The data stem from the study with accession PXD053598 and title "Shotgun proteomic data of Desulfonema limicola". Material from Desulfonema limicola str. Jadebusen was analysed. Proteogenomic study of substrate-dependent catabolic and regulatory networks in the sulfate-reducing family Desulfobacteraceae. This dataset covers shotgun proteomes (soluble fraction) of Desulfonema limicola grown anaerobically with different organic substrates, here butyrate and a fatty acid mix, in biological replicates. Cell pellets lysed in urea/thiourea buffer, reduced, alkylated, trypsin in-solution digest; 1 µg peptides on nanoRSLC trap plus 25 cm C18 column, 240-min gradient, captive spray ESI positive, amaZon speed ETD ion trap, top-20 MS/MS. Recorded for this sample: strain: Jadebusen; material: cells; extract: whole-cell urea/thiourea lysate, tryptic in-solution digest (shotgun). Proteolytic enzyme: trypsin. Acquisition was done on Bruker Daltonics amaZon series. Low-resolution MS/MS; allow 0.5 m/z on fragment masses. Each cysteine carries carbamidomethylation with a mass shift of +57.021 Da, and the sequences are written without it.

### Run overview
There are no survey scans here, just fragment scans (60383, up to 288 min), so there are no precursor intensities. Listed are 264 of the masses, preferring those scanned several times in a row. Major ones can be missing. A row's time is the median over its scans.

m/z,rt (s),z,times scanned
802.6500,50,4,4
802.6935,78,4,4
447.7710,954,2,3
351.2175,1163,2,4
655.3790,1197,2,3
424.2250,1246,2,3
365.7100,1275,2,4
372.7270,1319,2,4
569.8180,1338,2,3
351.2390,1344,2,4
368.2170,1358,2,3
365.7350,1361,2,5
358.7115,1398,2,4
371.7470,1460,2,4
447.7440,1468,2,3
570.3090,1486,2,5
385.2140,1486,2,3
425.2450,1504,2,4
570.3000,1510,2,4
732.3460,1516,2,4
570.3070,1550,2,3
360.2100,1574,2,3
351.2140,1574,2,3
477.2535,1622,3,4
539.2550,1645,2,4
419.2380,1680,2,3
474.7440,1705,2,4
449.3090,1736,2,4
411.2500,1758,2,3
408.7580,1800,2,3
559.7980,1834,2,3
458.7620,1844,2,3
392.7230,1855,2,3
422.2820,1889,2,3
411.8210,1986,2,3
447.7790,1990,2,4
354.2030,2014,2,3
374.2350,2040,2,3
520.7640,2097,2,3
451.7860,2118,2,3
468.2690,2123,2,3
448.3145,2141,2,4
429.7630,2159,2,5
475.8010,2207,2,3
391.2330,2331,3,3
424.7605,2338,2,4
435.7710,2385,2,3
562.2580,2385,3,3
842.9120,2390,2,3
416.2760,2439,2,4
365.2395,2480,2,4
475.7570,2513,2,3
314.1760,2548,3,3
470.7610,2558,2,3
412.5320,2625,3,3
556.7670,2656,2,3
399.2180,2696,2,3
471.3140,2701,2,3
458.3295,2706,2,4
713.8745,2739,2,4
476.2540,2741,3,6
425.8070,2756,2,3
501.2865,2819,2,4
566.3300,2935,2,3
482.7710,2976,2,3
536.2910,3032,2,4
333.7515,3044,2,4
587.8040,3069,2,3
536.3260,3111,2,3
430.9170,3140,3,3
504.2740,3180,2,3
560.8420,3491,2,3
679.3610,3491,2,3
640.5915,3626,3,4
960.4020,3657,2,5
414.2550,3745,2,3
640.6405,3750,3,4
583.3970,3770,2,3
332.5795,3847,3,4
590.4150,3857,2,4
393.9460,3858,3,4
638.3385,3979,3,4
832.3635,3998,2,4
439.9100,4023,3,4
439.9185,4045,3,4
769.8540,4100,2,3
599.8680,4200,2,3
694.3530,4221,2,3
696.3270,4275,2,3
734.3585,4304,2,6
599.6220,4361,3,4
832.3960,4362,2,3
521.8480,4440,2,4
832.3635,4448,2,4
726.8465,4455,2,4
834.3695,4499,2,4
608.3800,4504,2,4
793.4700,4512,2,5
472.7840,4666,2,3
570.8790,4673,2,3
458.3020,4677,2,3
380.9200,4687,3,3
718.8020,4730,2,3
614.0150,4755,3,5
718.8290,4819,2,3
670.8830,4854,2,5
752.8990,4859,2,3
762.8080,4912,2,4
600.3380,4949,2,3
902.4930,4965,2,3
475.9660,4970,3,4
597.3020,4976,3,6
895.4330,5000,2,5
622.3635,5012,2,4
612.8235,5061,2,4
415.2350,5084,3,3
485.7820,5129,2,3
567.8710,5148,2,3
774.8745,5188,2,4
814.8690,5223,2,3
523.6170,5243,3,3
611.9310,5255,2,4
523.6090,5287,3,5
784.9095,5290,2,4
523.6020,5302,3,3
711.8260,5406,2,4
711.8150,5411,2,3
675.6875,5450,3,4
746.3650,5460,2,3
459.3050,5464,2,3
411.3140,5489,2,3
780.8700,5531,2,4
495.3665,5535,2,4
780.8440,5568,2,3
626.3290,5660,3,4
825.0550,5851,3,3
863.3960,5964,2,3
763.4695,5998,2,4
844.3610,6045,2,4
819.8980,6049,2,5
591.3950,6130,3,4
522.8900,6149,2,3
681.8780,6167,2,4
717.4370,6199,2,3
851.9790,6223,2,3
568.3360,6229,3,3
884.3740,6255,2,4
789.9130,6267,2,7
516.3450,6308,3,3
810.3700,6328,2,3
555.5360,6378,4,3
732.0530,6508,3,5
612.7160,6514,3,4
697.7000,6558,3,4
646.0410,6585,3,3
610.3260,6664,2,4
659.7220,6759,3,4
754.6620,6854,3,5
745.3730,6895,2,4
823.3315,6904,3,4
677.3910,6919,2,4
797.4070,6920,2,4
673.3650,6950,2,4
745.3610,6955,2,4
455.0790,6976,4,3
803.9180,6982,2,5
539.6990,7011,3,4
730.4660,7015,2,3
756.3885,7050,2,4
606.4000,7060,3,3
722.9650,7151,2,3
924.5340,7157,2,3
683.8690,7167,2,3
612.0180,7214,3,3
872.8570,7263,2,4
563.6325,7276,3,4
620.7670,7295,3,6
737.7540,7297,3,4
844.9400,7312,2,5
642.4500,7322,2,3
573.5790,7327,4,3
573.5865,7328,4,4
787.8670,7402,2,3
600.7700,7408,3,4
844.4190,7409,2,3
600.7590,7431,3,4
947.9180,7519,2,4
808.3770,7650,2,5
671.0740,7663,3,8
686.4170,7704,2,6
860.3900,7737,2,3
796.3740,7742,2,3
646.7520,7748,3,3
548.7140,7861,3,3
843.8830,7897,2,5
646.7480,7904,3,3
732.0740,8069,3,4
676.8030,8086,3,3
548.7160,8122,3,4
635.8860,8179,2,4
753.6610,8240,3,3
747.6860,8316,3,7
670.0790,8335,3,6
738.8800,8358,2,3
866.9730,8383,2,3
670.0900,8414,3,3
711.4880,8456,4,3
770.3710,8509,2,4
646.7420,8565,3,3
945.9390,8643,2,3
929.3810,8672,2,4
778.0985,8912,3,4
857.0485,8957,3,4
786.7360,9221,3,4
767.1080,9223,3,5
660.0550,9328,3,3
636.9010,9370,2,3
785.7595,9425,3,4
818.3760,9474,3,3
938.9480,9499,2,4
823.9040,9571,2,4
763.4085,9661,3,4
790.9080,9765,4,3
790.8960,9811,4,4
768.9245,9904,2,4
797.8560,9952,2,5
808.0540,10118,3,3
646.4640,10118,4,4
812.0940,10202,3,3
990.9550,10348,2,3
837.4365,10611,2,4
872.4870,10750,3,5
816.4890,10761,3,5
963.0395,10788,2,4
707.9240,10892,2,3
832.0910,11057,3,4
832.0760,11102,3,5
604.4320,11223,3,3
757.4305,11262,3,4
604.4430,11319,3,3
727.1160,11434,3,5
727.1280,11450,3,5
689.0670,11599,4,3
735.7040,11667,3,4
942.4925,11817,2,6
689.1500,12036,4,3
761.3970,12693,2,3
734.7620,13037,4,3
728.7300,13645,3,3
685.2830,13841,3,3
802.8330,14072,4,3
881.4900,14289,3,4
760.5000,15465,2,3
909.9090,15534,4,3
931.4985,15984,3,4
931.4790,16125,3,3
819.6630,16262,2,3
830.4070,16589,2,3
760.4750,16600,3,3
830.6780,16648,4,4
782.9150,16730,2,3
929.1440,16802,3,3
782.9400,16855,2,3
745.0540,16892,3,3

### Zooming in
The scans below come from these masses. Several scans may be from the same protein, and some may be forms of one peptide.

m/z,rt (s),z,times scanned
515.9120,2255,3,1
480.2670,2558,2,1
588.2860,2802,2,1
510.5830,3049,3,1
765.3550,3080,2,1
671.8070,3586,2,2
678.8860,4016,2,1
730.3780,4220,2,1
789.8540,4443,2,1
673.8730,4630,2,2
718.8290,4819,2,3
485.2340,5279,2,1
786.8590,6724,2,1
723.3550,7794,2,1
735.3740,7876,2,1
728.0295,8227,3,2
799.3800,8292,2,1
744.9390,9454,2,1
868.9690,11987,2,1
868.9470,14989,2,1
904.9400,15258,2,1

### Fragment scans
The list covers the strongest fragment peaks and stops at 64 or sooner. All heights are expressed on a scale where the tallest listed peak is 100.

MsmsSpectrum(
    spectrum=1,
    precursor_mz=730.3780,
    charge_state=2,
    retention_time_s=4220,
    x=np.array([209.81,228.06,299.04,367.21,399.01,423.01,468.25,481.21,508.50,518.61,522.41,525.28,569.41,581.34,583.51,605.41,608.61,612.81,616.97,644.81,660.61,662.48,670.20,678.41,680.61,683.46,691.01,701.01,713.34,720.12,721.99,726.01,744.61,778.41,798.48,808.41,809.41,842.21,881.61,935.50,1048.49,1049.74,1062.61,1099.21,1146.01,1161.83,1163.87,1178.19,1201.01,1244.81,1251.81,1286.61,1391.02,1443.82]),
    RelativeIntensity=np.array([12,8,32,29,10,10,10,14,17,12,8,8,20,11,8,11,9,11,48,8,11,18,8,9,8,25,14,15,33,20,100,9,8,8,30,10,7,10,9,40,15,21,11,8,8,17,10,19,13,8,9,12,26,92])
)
Match: NIALLHDNTSYAK
ID confidence: 0.99
Fragment assignments: 468.25 y(4) | 569.41 y(5) | 683.46 y(6) | 798.48 y(7) | 935.50 y(8) | 1048.49 y(9) | 1161.83 y(10) | 581.34 y(10)²⁺ | 616.97 y(11)²⁺ | 228.06 b(2) | 662.48 b(6) | 508.50 b(5)-NH3 | 1062.61 b(10)-NH3

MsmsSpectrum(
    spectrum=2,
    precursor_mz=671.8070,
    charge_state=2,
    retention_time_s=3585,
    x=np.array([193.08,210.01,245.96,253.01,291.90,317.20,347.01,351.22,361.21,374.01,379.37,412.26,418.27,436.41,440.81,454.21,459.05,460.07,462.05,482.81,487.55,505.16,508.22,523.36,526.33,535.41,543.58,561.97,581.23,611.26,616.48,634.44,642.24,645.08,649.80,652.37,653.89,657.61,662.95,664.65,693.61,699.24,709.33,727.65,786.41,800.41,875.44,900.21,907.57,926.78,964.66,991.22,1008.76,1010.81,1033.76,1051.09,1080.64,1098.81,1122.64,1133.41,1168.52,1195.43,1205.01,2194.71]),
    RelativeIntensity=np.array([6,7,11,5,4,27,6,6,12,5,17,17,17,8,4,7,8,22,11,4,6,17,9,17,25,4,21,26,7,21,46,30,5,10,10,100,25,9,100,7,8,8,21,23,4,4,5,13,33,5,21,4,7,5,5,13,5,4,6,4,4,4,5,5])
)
Match: GYASGSFGPTTAAR
ID confidence: 0.99
Fragment assignments: 317.20 y(3) | 616.48 y(6) | 907.57 y(9) | 454.21 y(9)²⁺ | 964.66 y(10) | 482.81 y(10)²⁺ | 526.33 y(11)²⁺ | 1122.64 y(12) | 561.97 y(12)²⁺ | 379.37 b(4) | 436.41 b(5) | 523.36 b(6) | 727.65 b(8) | 1168.52 b(13) | 1033.76 y(11)-H2O | 634.44 y(13)-H2O²⁺ | 361.21 b(4)-H2O | 505.16 b(6)-H2O | 652.37 b(7)-H2O | 709.33 b(8)-H2O | 1080.64 b(12)-NH3 | 193.08 a(2) | 351.22 a(4) | 418.27 y(4) or b(5)-H2O | 662.95 prec-H2O²⁺

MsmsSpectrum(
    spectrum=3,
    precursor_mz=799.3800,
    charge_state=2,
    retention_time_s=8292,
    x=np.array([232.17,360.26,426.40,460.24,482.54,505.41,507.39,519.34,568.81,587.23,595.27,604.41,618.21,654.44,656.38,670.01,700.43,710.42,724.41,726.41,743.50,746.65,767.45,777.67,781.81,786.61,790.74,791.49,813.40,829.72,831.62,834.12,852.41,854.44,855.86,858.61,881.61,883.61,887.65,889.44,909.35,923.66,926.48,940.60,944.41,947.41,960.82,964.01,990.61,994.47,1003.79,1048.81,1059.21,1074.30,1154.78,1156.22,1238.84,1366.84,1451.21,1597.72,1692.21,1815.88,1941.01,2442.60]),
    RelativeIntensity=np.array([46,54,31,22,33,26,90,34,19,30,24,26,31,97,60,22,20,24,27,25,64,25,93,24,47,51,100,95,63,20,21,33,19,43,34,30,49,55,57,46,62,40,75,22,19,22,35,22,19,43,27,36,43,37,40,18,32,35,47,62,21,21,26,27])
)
Match: ENTVCNLLFFQGR
ID confidence: 0.99
Fragment assignments: 232.17 y(2) | 360.26 y(3) | 507.39 y(4) | 654.44 y(5) | 767.45 y(6) | 994.47 y(8) | 1154.78 y(9) | 604.41 b(5) | 831.62 b(7) | 944.41 b(8) | 1238.84 b(10) | 1366.84 b(11) | 587.23 b(5)-NH3 | 700.43 b(6)-H2O | 813.40 b(7)-H2O | 926.48 b(8)-H2O | 790.74 prec-H2O²⁺

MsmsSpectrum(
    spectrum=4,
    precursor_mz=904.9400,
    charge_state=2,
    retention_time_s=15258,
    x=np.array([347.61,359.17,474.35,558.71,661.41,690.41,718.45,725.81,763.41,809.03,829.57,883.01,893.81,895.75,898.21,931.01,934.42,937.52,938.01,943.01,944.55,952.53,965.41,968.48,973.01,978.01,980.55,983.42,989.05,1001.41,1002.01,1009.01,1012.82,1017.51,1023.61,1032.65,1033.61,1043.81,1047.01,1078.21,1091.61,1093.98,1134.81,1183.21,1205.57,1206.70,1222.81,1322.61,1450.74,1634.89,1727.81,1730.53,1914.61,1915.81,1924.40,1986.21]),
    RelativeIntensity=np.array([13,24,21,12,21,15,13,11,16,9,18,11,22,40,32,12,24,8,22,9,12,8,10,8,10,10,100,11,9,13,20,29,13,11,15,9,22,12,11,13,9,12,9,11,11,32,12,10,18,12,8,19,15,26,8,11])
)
Match: VEMGWIIDFCAQALR
ID confidence: 0.99
Fragment assignments: 359.17 y(3) | 718.45 y(6) | 980.55 y(8) | 1206.70 y(10) | 829.57 b(7) | 944.55 b(8) | 1091.61 b(9) | 1322.61 b(11) | 1450.74 b(12) | 1634.89 b(14) | 895.75 prec-H2O²⁺

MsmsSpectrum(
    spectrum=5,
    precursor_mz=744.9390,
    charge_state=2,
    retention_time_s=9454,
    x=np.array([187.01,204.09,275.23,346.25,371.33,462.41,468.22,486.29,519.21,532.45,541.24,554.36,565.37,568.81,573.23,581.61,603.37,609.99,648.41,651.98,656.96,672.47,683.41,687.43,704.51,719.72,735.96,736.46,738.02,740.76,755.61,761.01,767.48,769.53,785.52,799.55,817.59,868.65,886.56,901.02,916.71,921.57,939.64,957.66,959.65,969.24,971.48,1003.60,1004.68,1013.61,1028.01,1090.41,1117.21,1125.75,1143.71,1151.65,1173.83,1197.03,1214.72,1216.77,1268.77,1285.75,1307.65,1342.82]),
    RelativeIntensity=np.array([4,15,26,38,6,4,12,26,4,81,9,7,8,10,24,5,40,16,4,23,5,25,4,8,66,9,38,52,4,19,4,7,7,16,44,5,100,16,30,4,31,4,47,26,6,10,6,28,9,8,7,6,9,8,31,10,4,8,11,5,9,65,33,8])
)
Match: not identified

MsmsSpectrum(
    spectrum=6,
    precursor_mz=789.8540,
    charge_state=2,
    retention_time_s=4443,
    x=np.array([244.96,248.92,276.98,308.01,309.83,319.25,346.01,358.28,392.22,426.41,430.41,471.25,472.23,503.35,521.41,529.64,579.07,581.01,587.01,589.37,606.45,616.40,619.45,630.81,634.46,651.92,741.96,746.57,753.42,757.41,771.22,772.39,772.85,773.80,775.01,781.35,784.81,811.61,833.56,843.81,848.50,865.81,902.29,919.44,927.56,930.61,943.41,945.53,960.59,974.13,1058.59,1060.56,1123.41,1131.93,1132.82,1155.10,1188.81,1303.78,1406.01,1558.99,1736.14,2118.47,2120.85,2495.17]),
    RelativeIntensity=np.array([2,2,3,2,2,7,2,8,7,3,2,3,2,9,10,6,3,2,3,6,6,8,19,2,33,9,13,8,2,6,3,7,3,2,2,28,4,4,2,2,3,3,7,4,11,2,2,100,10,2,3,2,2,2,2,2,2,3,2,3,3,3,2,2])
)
Match: YLDELPTQGNESGR
ID confidence: 0.99
Fragment assignments: 319.25 y(3) | 619.45 y(6) | 848.50 y(8) | 945.53 y(9) | 1058.59 y(10) | 651.92 y(12)²⁺ | 392.22 b(3) | 521.41 b(4) | 634.46 b(5) | 960.59 b(8) | 430.41 y(4)-H2O | 927.56 y(9)-H2O | 503.35 b(4)-H2O | 616.40 b(5)-H2O | 943.41 b(8)-NH3 | 606.45 a(5)

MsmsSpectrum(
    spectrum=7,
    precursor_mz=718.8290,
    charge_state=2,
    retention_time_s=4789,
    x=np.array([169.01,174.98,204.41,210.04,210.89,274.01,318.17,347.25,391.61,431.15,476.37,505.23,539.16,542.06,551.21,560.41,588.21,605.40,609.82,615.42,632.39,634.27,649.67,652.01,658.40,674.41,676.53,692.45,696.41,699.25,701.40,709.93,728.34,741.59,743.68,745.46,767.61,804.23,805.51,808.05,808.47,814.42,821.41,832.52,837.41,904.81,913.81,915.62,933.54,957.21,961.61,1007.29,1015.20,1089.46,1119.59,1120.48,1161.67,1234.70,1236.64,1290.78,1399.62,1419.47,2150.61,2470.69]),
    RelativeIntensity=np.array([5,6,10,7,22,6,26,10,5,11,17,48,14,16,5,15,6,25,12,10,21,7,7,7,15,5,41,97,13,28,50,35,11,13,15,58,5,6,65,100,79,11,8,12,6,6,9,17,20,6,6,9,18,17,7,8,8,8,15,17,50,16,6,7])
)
Match: MADWQISEEAEK
ID confidence: 0.99
Fragment assignments: 347.25 y(3) | 476.37 y(4) | 605.40 y(5) | 692.45 y(6) | 805.51 y(7) | 933.54 y(8) | 1119.59 y(9) | 560.41 y(9)²⁺ | 1234.70 y(10) | 318.17 b(3) | 632.39 b(5) | 745.46 b(6) | 832.52 b(7) | 961.61 b(8) | 1161.67 b(10) | 1290.78 b(11) | 674.41 y(6)-H2O | 915.62 y(8)-H2O | 615.42 b(5)-NH3 | 728.34 b(6)-NH3 | 814.42 b(7)-H2O | 709.93 prec-H2O²⁺

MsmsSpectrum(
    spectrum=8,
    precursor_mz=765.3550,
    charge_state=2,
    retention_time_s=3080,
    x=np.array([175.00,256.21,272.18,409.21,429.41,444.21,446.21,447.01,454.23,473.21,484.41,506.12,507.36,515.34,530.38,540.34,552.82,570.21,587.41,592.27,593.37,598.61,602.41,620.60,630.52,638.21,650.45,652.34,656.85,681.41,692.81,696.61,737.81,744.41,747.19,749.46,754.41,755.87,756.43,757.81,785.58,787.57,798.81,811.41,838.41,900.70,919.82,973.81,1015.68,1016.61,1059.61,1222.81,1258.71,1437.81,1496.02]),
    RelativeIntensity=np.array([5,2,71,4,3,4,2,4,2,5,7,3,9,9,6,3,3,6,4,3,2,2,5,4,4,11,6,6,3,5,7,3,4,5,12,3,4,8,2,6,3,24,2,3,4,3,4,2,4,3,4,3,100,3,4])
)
Match: KVEVISEDDAGDPR
ID confidence: 0.99
Fragment assignments: 175.00 y(1) | 272.18 y(2) | 444.21 y(4) | 515.34 y(5) | 630.52 y(6) | 587.41 y(11)²⁺ | 785.58 b(7) | 900.70 b(8) | 1015.68 b(9) | 1258.71 b(12) | 638.21 b(6)-H2O | 756.43 prec-H2O²⁺ | 1016.61 b(9) 13C

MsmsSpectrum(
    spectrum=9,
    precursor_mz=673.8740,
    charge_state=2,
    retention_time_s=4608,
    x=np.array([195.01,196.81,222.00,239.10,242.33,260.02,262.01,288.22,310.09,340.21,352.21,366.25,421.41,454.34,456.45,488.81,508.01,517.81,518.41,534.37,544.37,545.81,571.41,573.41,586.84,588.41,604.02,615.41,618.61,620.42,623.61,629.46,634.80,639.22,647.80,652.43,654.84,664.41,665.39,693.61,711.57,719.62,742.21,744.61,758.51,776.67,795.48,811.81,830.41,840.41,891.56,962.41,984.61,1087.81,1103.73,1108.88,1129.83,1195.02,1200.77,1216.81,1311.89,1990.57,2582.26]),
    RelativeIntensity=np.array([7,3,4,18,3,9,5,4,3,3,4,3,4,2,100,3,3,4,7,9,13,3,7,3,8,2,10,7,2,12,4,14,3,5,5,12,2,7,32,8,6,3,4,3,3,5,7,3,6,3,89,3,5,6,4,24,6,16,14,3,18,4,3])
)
Match: THLSLSHDPVIK
ID confidence: 0.99
Fragment assignments: 260.02 y(2) | 456.45 y(4) | 571.41 y(5) | 795.48 y(7) | 1108.88 y(10) | 623.61 y(11)²⁺ | 239.10 b(2) | 352.21 b(3) | 639.22 b(6) | 776.67 b(7) | 891.56 b(8) | 1087.81 b(10) | 544.37 b(10)²⁺ | 1200.77 b(11) | 242.33 y(2)-H2O | 421.41 b(4)-H2O | 534.37 b(5)-H2O | 758.51 b(7)-H2O

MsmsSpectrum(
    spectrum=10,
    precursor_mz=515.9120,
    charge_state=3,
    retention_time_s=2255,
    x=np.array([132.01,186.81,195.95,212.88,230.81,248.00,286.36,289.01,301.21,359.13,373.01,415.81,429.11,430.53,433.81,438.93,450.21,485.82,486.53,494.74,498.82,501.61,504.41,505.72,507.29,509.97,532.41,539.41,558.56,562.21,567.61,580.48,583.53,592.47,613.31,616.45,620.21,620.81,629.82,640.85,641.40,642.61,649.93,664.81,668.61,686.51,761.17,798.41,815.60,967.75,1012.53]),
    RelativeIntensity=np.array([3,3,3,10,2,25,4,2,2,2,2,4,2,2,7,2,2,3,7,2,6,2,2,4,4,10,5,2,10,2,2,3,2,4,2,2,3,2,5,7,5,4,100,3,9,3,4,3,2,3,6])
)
Match: SCPRDDEQGIVAAK
ID confidence: 0.99
Fragment assignments: 558.56 y(6) | 686.51 y(7) | 815.60 y(8) | 649.93 y(12)²⁺ | 248.00 b(2) | 494.74 b(8)²⁺ | 664.81 b(12)²⁺ | 509.97 prec-H2O³⁺

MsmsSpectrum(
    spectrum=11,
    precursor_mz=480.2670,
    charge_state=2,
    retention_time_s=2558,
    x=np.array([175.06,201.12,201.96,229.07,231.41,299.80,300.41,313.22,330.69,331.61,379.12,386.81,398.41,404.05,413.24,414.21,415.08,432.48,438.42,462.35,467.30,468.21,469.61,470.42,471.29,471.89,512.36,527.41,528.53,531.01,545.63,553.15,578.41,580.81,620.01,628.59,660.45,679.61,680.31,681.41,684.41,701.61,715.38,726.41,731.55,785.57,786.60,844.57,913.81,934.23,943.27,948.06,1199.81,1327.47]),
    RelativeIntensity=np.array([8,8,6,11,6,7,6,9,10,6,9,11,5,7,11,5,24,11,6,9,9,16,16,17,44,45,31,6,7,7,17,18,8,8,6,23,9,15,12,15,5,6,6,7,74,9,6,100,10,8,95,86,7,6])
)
Match: DLADLKER
ID confidence: 0.99
Fragment assignments: 175.06 y(1) | 432.48 y(3) | 545.63 y(4) | 660.45 y(5) | 330.69 y(5)²⁺ | 731.55 y(6) | 844.57 y(7) | 229.07 b(2) | 300.41 b(3) | 415.08 b(4) | 785.57 b(7) | 527.41 y(4)-H2O | 201.12 a(2) | 471.29 prec-H2O²⁺

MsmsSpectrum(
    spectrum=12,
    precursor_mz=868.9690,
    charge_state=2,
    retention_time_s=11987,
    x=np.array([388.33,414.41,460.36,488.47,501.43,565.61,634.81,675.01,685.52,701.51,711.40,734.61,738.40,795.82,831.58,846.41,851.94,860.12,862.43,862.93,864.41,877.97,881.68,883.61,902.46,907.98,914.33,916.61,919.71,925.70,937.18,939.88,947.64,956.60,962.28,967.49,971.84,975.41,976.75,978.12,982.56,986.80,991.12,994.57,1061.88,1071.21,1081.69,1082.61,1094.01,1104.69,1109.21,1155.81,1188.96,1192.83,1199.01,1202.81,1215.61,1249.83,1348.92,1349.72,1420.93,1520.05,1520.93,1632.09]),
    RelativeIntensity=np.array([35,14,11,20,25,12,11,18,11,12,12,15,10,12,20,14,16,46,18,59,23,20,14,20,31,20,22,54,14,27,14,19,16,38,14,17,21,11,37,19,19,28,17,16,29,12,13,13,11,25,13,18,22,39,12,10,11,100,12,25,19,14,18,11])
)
Match: FGIAVGSECMAILAVAK
ID confidence: 0.99
Fragment assignments: 388.33 y(4) | 501.43 y(5) | 685.52 y(7) | 976.75 y(9) | 1192.83 y(11) | 1249.83 y(12) | 1348.92 y(13) | 675.01 y(13)²⁺ | 795.82 y(16)²⁺ | 488.47 b(5) | 1349.72 b(13) | 1420.93 b(14) | 1520.05 b(15) | 460.36 a(5) | 860.12 prec-H2O²⁺

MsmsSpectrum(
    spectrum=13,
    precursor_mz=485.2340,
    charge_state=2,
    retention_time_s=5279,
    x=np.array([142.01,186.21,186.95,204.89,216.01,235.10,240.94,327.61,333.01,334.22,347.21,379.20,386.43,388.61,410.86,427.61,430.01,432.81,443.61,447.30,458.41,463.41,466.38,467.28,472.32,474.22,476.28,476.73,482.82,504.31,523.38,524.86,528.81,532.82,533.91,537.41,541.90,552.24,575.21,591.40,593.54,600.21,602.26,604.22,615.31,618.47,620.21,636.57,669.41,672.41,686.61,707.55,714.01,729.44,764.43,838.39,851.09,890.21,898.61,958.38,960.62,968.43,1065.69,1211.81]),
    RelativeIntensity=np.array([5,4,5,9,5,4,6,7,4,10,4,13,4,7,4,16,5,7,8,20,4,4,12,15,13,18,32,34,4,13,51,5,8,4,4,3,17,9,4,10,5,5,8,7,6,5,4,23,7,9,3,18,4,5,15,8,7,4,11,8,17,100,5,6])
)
Match: GFEIGSGFR
ID confidence: 0.99
Fragment assignments: 379.20 y(3) | 466.38 y(4) | 523.38 y(5) | 636.57 y(6) | 334.22 b(3) | 447.30 b(4) | 504.31 b(5) | 591.40 b(6) | 618.47 y(6)-H2O | 476.73 prec-H2O²⁺

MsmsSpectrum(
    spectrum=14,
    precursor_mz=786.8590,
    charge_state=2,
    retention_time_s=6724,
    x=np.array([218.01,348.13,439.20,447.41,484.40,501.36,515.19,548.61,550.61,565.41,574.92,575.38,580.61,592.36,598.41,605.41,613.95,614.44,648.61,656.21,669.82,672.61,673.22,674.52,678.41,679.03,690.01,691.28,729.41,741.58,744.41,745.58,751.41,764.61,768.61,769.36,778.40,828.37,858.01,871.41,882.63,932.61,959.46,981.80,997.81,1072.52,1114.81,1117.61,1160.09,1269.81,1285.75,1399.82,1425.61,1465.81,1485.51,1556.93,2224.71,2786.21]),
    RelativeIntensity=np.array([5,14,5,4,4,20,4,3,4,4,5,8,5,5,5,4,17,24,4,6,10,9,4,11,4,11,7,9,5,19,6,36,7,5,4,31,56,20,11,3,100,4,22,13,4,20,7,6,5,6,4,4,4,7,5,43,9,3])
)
Match: GCENMVHMINVIR
ID confidence: 0.99
Fragment assignments: 501.36 y(4) | 614.44 y(5) | 745.58 y(6) | 882.63 y(7) | 981.80 y(8) | 613.95 y(10)²⁺ | 678.41 y(11)²⁺ | 218.01 b(2) | 592.36 b(5) | 691.28 b(6) | 828.37 b(7) | 959.46 b(8) | 1072.52 b(9) | 1285.75 b(11) | 484.40 y(4)-NH3 | 575.38 b(5)-NH3 | 673.22 b(6)-H2O | 669.82 y(11)-H2O²⁺ or y(11)-NH3²⁺

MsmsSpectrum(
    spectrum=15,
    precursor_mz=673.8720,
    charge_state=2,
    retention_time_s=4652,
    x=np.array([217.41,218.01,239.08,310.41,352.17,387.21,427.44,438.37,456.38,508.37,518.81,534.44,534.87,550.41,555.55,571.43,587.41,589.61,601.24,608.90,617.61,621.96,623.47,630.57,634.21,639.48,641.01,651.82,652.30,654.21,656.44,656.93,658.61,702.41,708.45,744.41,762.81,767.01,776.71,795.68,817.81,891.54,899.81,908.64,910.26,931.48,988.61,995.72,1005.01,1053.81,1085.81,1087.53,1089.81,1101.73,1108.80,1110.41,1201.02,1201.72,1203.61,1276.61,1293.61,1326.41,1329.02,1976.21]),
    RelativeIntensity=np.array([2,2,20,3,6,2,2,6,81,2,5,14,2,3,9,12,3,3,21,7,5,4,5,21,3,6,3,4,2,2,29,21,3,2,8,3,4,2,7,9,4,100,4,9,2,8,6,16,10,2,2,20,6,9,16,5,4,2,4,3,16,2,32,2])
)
Same precursor as scan 9. Recurring here: scan 9's b(7), b(8), b(10), y(4), y(5), y(7), y(10) and y(11)²⁺.
Match: THLSLSHDPVIK
ID confidence: 0.99
Fragment assignments: 456.38 y(4) | 571.43 y(5) | 708.45 y(6) | 795.68 y(7) | 908.64 y(8) | 995.72 y(9) | 1108.80 y(10) | 623.47 y(11)²⁺ | 239.08 b(2) | 352.17 b(3) | 639.48 b(6) | 776.71 b(7) | 891.54 b(8) | 988.61 b(9) | 1087.53 b(10) | 601.24 b(11)²⁺ | 438.37 y(4)-H2O | 534.44 b(5)-H2O

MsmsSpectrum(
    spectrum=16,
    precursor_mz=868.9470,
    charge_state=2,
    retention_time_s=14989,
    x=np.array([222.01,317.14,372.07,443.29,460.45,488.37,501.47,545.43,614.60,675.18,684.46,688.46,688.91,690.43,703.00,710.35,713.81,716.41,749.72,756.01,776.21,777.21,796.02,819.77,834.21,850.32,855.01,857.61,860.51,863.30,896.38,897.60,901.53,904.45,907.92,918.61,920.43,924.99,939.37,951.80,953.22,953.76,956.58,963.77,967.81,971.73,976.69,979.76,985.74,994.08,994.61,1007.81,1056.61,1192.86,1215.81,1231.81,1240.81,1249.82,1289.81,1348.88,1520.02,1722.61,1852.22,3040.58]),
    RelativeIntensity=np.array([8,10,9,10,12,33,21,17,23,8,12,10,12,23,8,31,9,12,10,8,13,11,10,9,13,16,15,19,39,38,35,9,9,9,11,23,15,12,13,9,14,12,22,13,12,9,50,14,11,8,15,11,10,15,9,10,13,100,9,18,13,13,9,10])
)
The same precursor as scan 12, but 50 min later. Shared peaks include scan 12's b(5), b(15), y(5), y(9), y(11), y(12), y(13) and y(13)²⁺.
Match: FGIAVGSECMAILAVAK
ID confidence: 0.99
Fragment assignments: 501.47 y(5) | 614.60 y(6) | 976.69 y(9) | 1192.86 y(11) | 1249.82 y(12) | 1348.88 y(13) | 675.18 y(13)²⁺ | 710.35 y(14)²⁺ | 488.37 b(5) | 545.43 b(6) | 1520.02 b(15) | 1231.81 y(12)-H2O | 460.45 a(5)

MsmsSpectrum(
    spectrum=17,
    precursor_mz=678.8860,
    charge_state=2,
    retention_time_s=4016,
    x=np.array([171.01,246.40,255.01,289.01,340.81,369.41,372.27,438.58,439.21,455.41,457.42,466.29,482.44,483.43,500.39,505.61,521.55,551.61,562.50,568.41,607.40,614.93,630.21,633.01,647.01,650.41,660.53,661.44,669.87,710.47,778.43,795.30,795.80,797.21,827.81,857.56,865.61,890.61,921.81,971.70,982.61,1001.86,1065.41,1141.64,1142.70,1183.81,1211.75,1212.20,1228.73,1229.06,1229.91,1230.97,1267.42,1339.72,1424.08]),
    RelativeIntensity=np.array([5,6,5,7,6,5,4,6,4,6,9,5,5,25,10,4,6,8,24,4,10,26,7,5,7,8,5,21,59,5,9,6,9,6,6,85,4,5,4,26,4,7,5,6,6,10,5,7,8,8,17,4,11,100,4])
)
Match: KSGINPVVCINR
ID confidence: 0.99
Fragment assignments: 562.50 y(4) | 661.44 y(5) | 857.56 y(7) | 971.70 y(8) | 1141.64 y(10) | 1228.73 y(11) | 614.93 y(11)²⁺ | 500.39 b(5) | 795.80 b(8) | 1211.75 y(11)-NH3 | 369.41 b(4)-NH3 | 482.44 b(5)-H2O | 483.43 b(5)-NH3 | 778.43 b(8)-NH3 | 669.87 prec-H2O²⁺

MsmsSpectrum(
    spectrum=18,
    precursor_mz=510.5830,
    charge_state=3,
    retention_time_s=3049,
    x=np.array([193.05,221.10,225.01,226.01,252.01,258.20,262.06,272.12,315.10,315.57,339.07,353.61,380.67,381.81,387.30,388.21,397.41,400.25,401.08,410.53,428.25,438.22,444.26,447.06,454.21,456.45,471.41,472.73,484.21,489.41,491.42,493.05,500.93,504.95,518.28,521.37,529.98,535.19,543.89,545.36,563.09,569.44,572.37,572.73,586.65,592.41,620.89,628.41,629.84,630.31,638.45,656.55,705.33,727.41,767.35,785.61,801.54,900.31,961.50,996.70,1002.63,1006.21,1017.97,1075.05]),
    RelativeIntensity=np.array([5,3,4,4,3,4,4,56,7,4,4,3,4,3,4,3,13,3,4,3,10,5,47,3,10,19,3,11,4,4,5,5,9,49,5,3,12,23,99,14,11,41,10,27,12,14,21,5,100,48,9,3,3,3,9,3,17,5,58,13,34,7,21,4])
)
Same neutral mass as scan 8, at another charge. Recurring here: scan 8's b(7), y(2), y(4) and y(6).
Match: KVEVISEDDAGDPR
ID confidence: 0.99
Fragment assignments: 272.12 y(2) | 387.30 y(3) | 444.26 y(4) | 258.20 y(5)²⁺ | 630.31 y(6) | 961.50 y(9) | 456.45 b(4) | 569.44 b(5) | 656.55 b(6) | 785.61 b(7) | 543.89 b(10)²⁺ | 572.73 b(11)²⁺ | 629.84 b(12)²⁺ | 638.45 b(6)-H2O | 620.89 b(12)-H2O²⁺ | 428.25 a(4) | 535.19 b(10)-H2O²⁺ or b(10)-NH3²⁺ | 504.95 prec-H2O³⁺

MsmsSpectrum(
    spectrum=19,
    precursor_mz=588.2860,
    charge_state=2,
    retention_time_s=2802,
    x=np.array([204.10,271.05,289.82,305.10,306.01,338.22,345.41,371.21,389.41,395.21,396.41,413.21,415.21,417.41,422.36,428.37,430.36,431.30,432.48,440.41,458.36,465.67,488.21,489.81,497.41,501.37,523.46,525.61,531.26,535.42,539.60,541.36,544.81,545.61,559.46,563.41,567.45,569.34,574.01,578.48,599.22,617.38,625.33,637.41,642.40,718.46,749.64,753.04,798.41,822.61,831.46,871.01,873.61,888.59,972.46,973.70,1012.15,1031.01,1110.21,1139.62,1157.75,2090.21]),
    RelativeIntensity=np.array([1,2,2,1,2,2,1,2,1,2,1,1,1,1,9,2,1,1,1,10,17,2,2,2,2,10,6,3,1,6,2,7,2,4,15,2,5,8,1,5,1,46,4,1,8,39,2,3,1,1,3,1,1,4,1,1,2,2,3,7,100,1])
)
Match: SSLGLTPSNDGK
ID confidence: 0.99
Fragment assignments: 617.38 y(6) | 718.46 y(7) | 831.46 y(8) | 888.59 y(9) | 501.37 y(10)²⁺ | 458.36 b(5) | 559.46 b(6) | 440.41 b(5)-H2O | 541.36 b(6)-H2O

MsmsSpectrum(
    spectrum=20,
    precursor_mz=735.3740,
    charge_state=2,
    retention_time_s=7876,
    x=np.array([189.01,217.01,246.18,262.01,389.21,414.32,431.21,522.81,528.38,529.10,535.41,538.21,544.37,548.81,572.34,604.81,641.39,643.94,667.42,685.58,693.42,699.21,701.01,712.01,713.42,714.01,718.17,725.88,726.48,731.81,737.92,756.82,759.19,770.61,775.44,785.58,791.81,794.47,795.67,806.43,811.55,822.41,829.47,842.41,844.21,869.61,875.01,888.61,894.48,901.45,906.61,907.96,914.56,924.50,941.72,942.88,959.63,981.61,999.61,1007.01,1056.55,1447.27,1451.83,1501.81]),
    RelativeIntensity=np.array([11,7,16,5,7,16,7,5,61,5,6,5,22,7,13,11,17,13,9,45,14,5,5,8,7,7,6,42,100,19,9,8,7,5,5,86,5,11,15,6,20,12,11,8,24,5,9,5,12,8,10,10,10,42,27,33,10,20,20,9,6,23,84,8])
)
Match: FGGFYLGSIGGPAAR
ID confidence: 0.99
Fragment assignments: 246.18 y(2) | 414.32 y(4) | 528.38 y(6) | 641.39 y(7) | 785.58 y(9) | 604.81 y(12)²⁺ | 262.01 b(3) | 572.34 b(5) | 685.58 b(6) | 829.47 b(8) | 999.61 b(10) | 1056.55 b(11) | 667.42 b(6)-H2O | 811.55 b(8)-H2O | 924.50 b(9)-H2O | 981.61 b(10)-H2O | 544.37 a(5) | 914.56 a(9) | 726.48 prec-H2O²⁺

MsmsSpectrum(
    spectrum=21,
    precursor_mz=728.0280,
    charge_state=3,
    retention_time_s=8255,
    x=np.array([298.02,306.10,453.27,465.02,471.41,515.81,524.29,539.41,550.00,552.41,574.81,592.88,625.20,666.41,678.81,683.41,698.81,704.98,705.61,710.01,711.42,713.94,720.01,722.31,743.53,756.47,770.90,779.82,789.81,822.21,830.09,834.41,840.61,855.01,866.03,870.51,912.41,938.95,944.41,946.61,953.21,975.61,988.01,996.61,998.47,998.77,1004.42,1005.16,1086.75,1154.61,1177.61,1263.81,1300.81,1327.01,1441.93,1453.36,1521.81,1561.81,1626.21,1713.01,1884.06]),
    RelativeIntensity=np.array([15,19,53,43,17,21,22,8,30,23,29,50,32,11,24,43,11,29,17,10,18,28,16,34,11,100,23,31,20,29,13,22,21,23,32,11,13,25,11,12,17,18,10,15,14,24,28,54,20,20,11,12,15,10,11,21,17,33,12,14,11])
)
Match: SGKPVTTGDLEVGNAMTAFMR
ID confidence: 0.90
Fragment assignments: 306.10 y(2) | 453.27 y(3) | 524.29 y(4) | 625.20 y(5) | 471.41 y(8)²⁺ | 998.47 y(9) | 592.88 b(12)²⁺ | 678.81 b(14)²⁺ | 713.94 b(15)²⁺ | 779.82 b(16)²⁺ | 830.09 b(17)²⁺ | 938.95 b(19)²⁺ | 1004.42 b(20)²⁺ | 946.61 y(18)-H2O²⁺ | 552.41 b(6)-H2O | 711.42 b(8)-NH3 | 704.98 b(15)-H2O²⁺ | 756.47 y(6) or y(14)²⁺ | 722.31 prec-H2O³⁺

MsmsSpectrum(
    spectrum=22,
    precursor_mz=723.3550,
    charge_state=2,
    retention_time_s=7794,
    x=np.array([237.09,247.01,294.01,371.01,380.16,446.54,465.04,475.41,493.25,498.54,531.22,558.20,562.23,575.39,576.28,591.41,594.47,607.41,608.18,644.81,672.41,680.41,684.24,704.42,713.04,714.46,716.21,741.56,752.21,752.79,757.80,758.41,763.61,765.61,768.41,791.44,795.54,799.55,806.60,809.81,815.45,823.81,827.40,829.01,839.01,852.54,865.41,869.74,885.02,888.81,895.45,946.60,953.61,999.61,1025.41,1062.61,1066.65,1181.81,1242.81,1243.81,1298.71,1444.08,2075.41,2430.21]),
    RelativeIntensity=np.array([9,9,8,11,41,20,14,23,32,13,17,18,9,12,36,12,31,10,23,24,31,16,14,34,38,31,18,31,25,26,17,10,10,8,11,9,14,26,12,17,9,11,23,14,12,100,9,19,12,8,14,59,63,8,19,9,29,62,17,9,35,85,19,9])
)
Match: TYDITPEQFFGK
ID confidence: 0.99
Fragment assignments: 498.54 y(4) | 852.54 y(7) | 953.61 y(8) | 1066.65 y(9) | 1181.81 y(10) | 591.41 y(10)²⁺ | 380.16 b(3) | 493.25 b(4) | 594.47 b(5) | 1242.81 b(10) | 475.41 b(4)-H2O | 576.28 b(5)-H2O | 237.09 a(2) | 714.46 prec-H2O²⁺ | 1243.81 b(10) 13C

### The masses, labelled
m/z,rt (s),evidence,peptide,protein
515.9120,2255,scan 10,SCPRDDEQGIVAAK,Leucine-binding domain-containing protein (A0A975BCE6)
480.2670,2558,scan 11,DLADLKER,fhs
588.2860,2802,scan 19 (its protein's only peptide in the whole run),SSLGLTPSNDGK,frr (rests on one peptide)
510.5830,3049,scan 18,KVEVISEDDAGDPR,Leucine-binding domain-containing protein (A0A975BCE6)
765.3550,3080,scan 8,KVEVISEDDAGDPR,Leucine-binding domain-containing protein (A0A975BCE6)
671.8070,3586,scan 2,GYASGSFGPTTAAR,fumA
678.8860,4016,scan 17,KSGINPVVCINR,fhs
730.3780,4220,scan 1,NIALLHDNTSYAK,Leucine-binding domain-containing protein (A0A975BCE6)
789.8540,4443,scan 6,YLDELPTQGNESGR,fumA
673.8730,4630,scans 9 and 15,THLSLSHDPVIK,fhs
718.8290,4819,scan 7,MADWQISEEAEK,fhs
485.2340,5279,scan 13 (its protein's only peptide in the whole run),GFEIGSGFR,aroC (rests on one peptide)
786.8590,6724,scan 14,GCENMVHMINVIR,fhs
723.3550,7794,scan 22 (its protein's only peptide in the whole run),TYDITPEQFFGK,trpD2 (rests on one peptide)
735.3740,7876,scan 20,FGGFYLGSIGGPAAR,fumA
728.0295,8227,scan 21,SGKPVTTGDLEVGNAMTAFMR,fhs
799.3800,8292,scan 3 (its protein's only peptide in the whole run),ENTVCNLLFFQGR,efp (rests on one peptide)
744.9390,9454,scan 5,no label,-
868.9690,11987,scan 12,FGIAVGSECMAILAVAK,fhs
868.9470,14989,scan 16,FGIAVGSECMAILAVAK,fhs
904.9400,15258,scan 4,VEMGWIIDFCAQALR,fhs

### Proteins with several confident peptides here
- Scans 1, 8, 10 and 18: 3 peptides of Leucine-binding domain-containing protein (dnl_52680, A0A975BCE6). These scans cover residues 65-78, 139-152 and 161-173 of its 373 residues.
- Scans 2, 6 and 20: 3 peptides of Fumarate hydratase class I (fumA, A0A975BB58). These scans cover residues 250-263, 426-439 and 473-487 of its 535 residues.
- Scans 4, 7, 9, 11, 12, 14, 15, 16, 17 and 21: 8 peptides of Formate--tetrahydrofolate ligase (fhs, A0A975GHH4). These scans cover residues 8-19, 183-197, 216-240, 251-271, 386-410 and 519-530 of its 587 residues.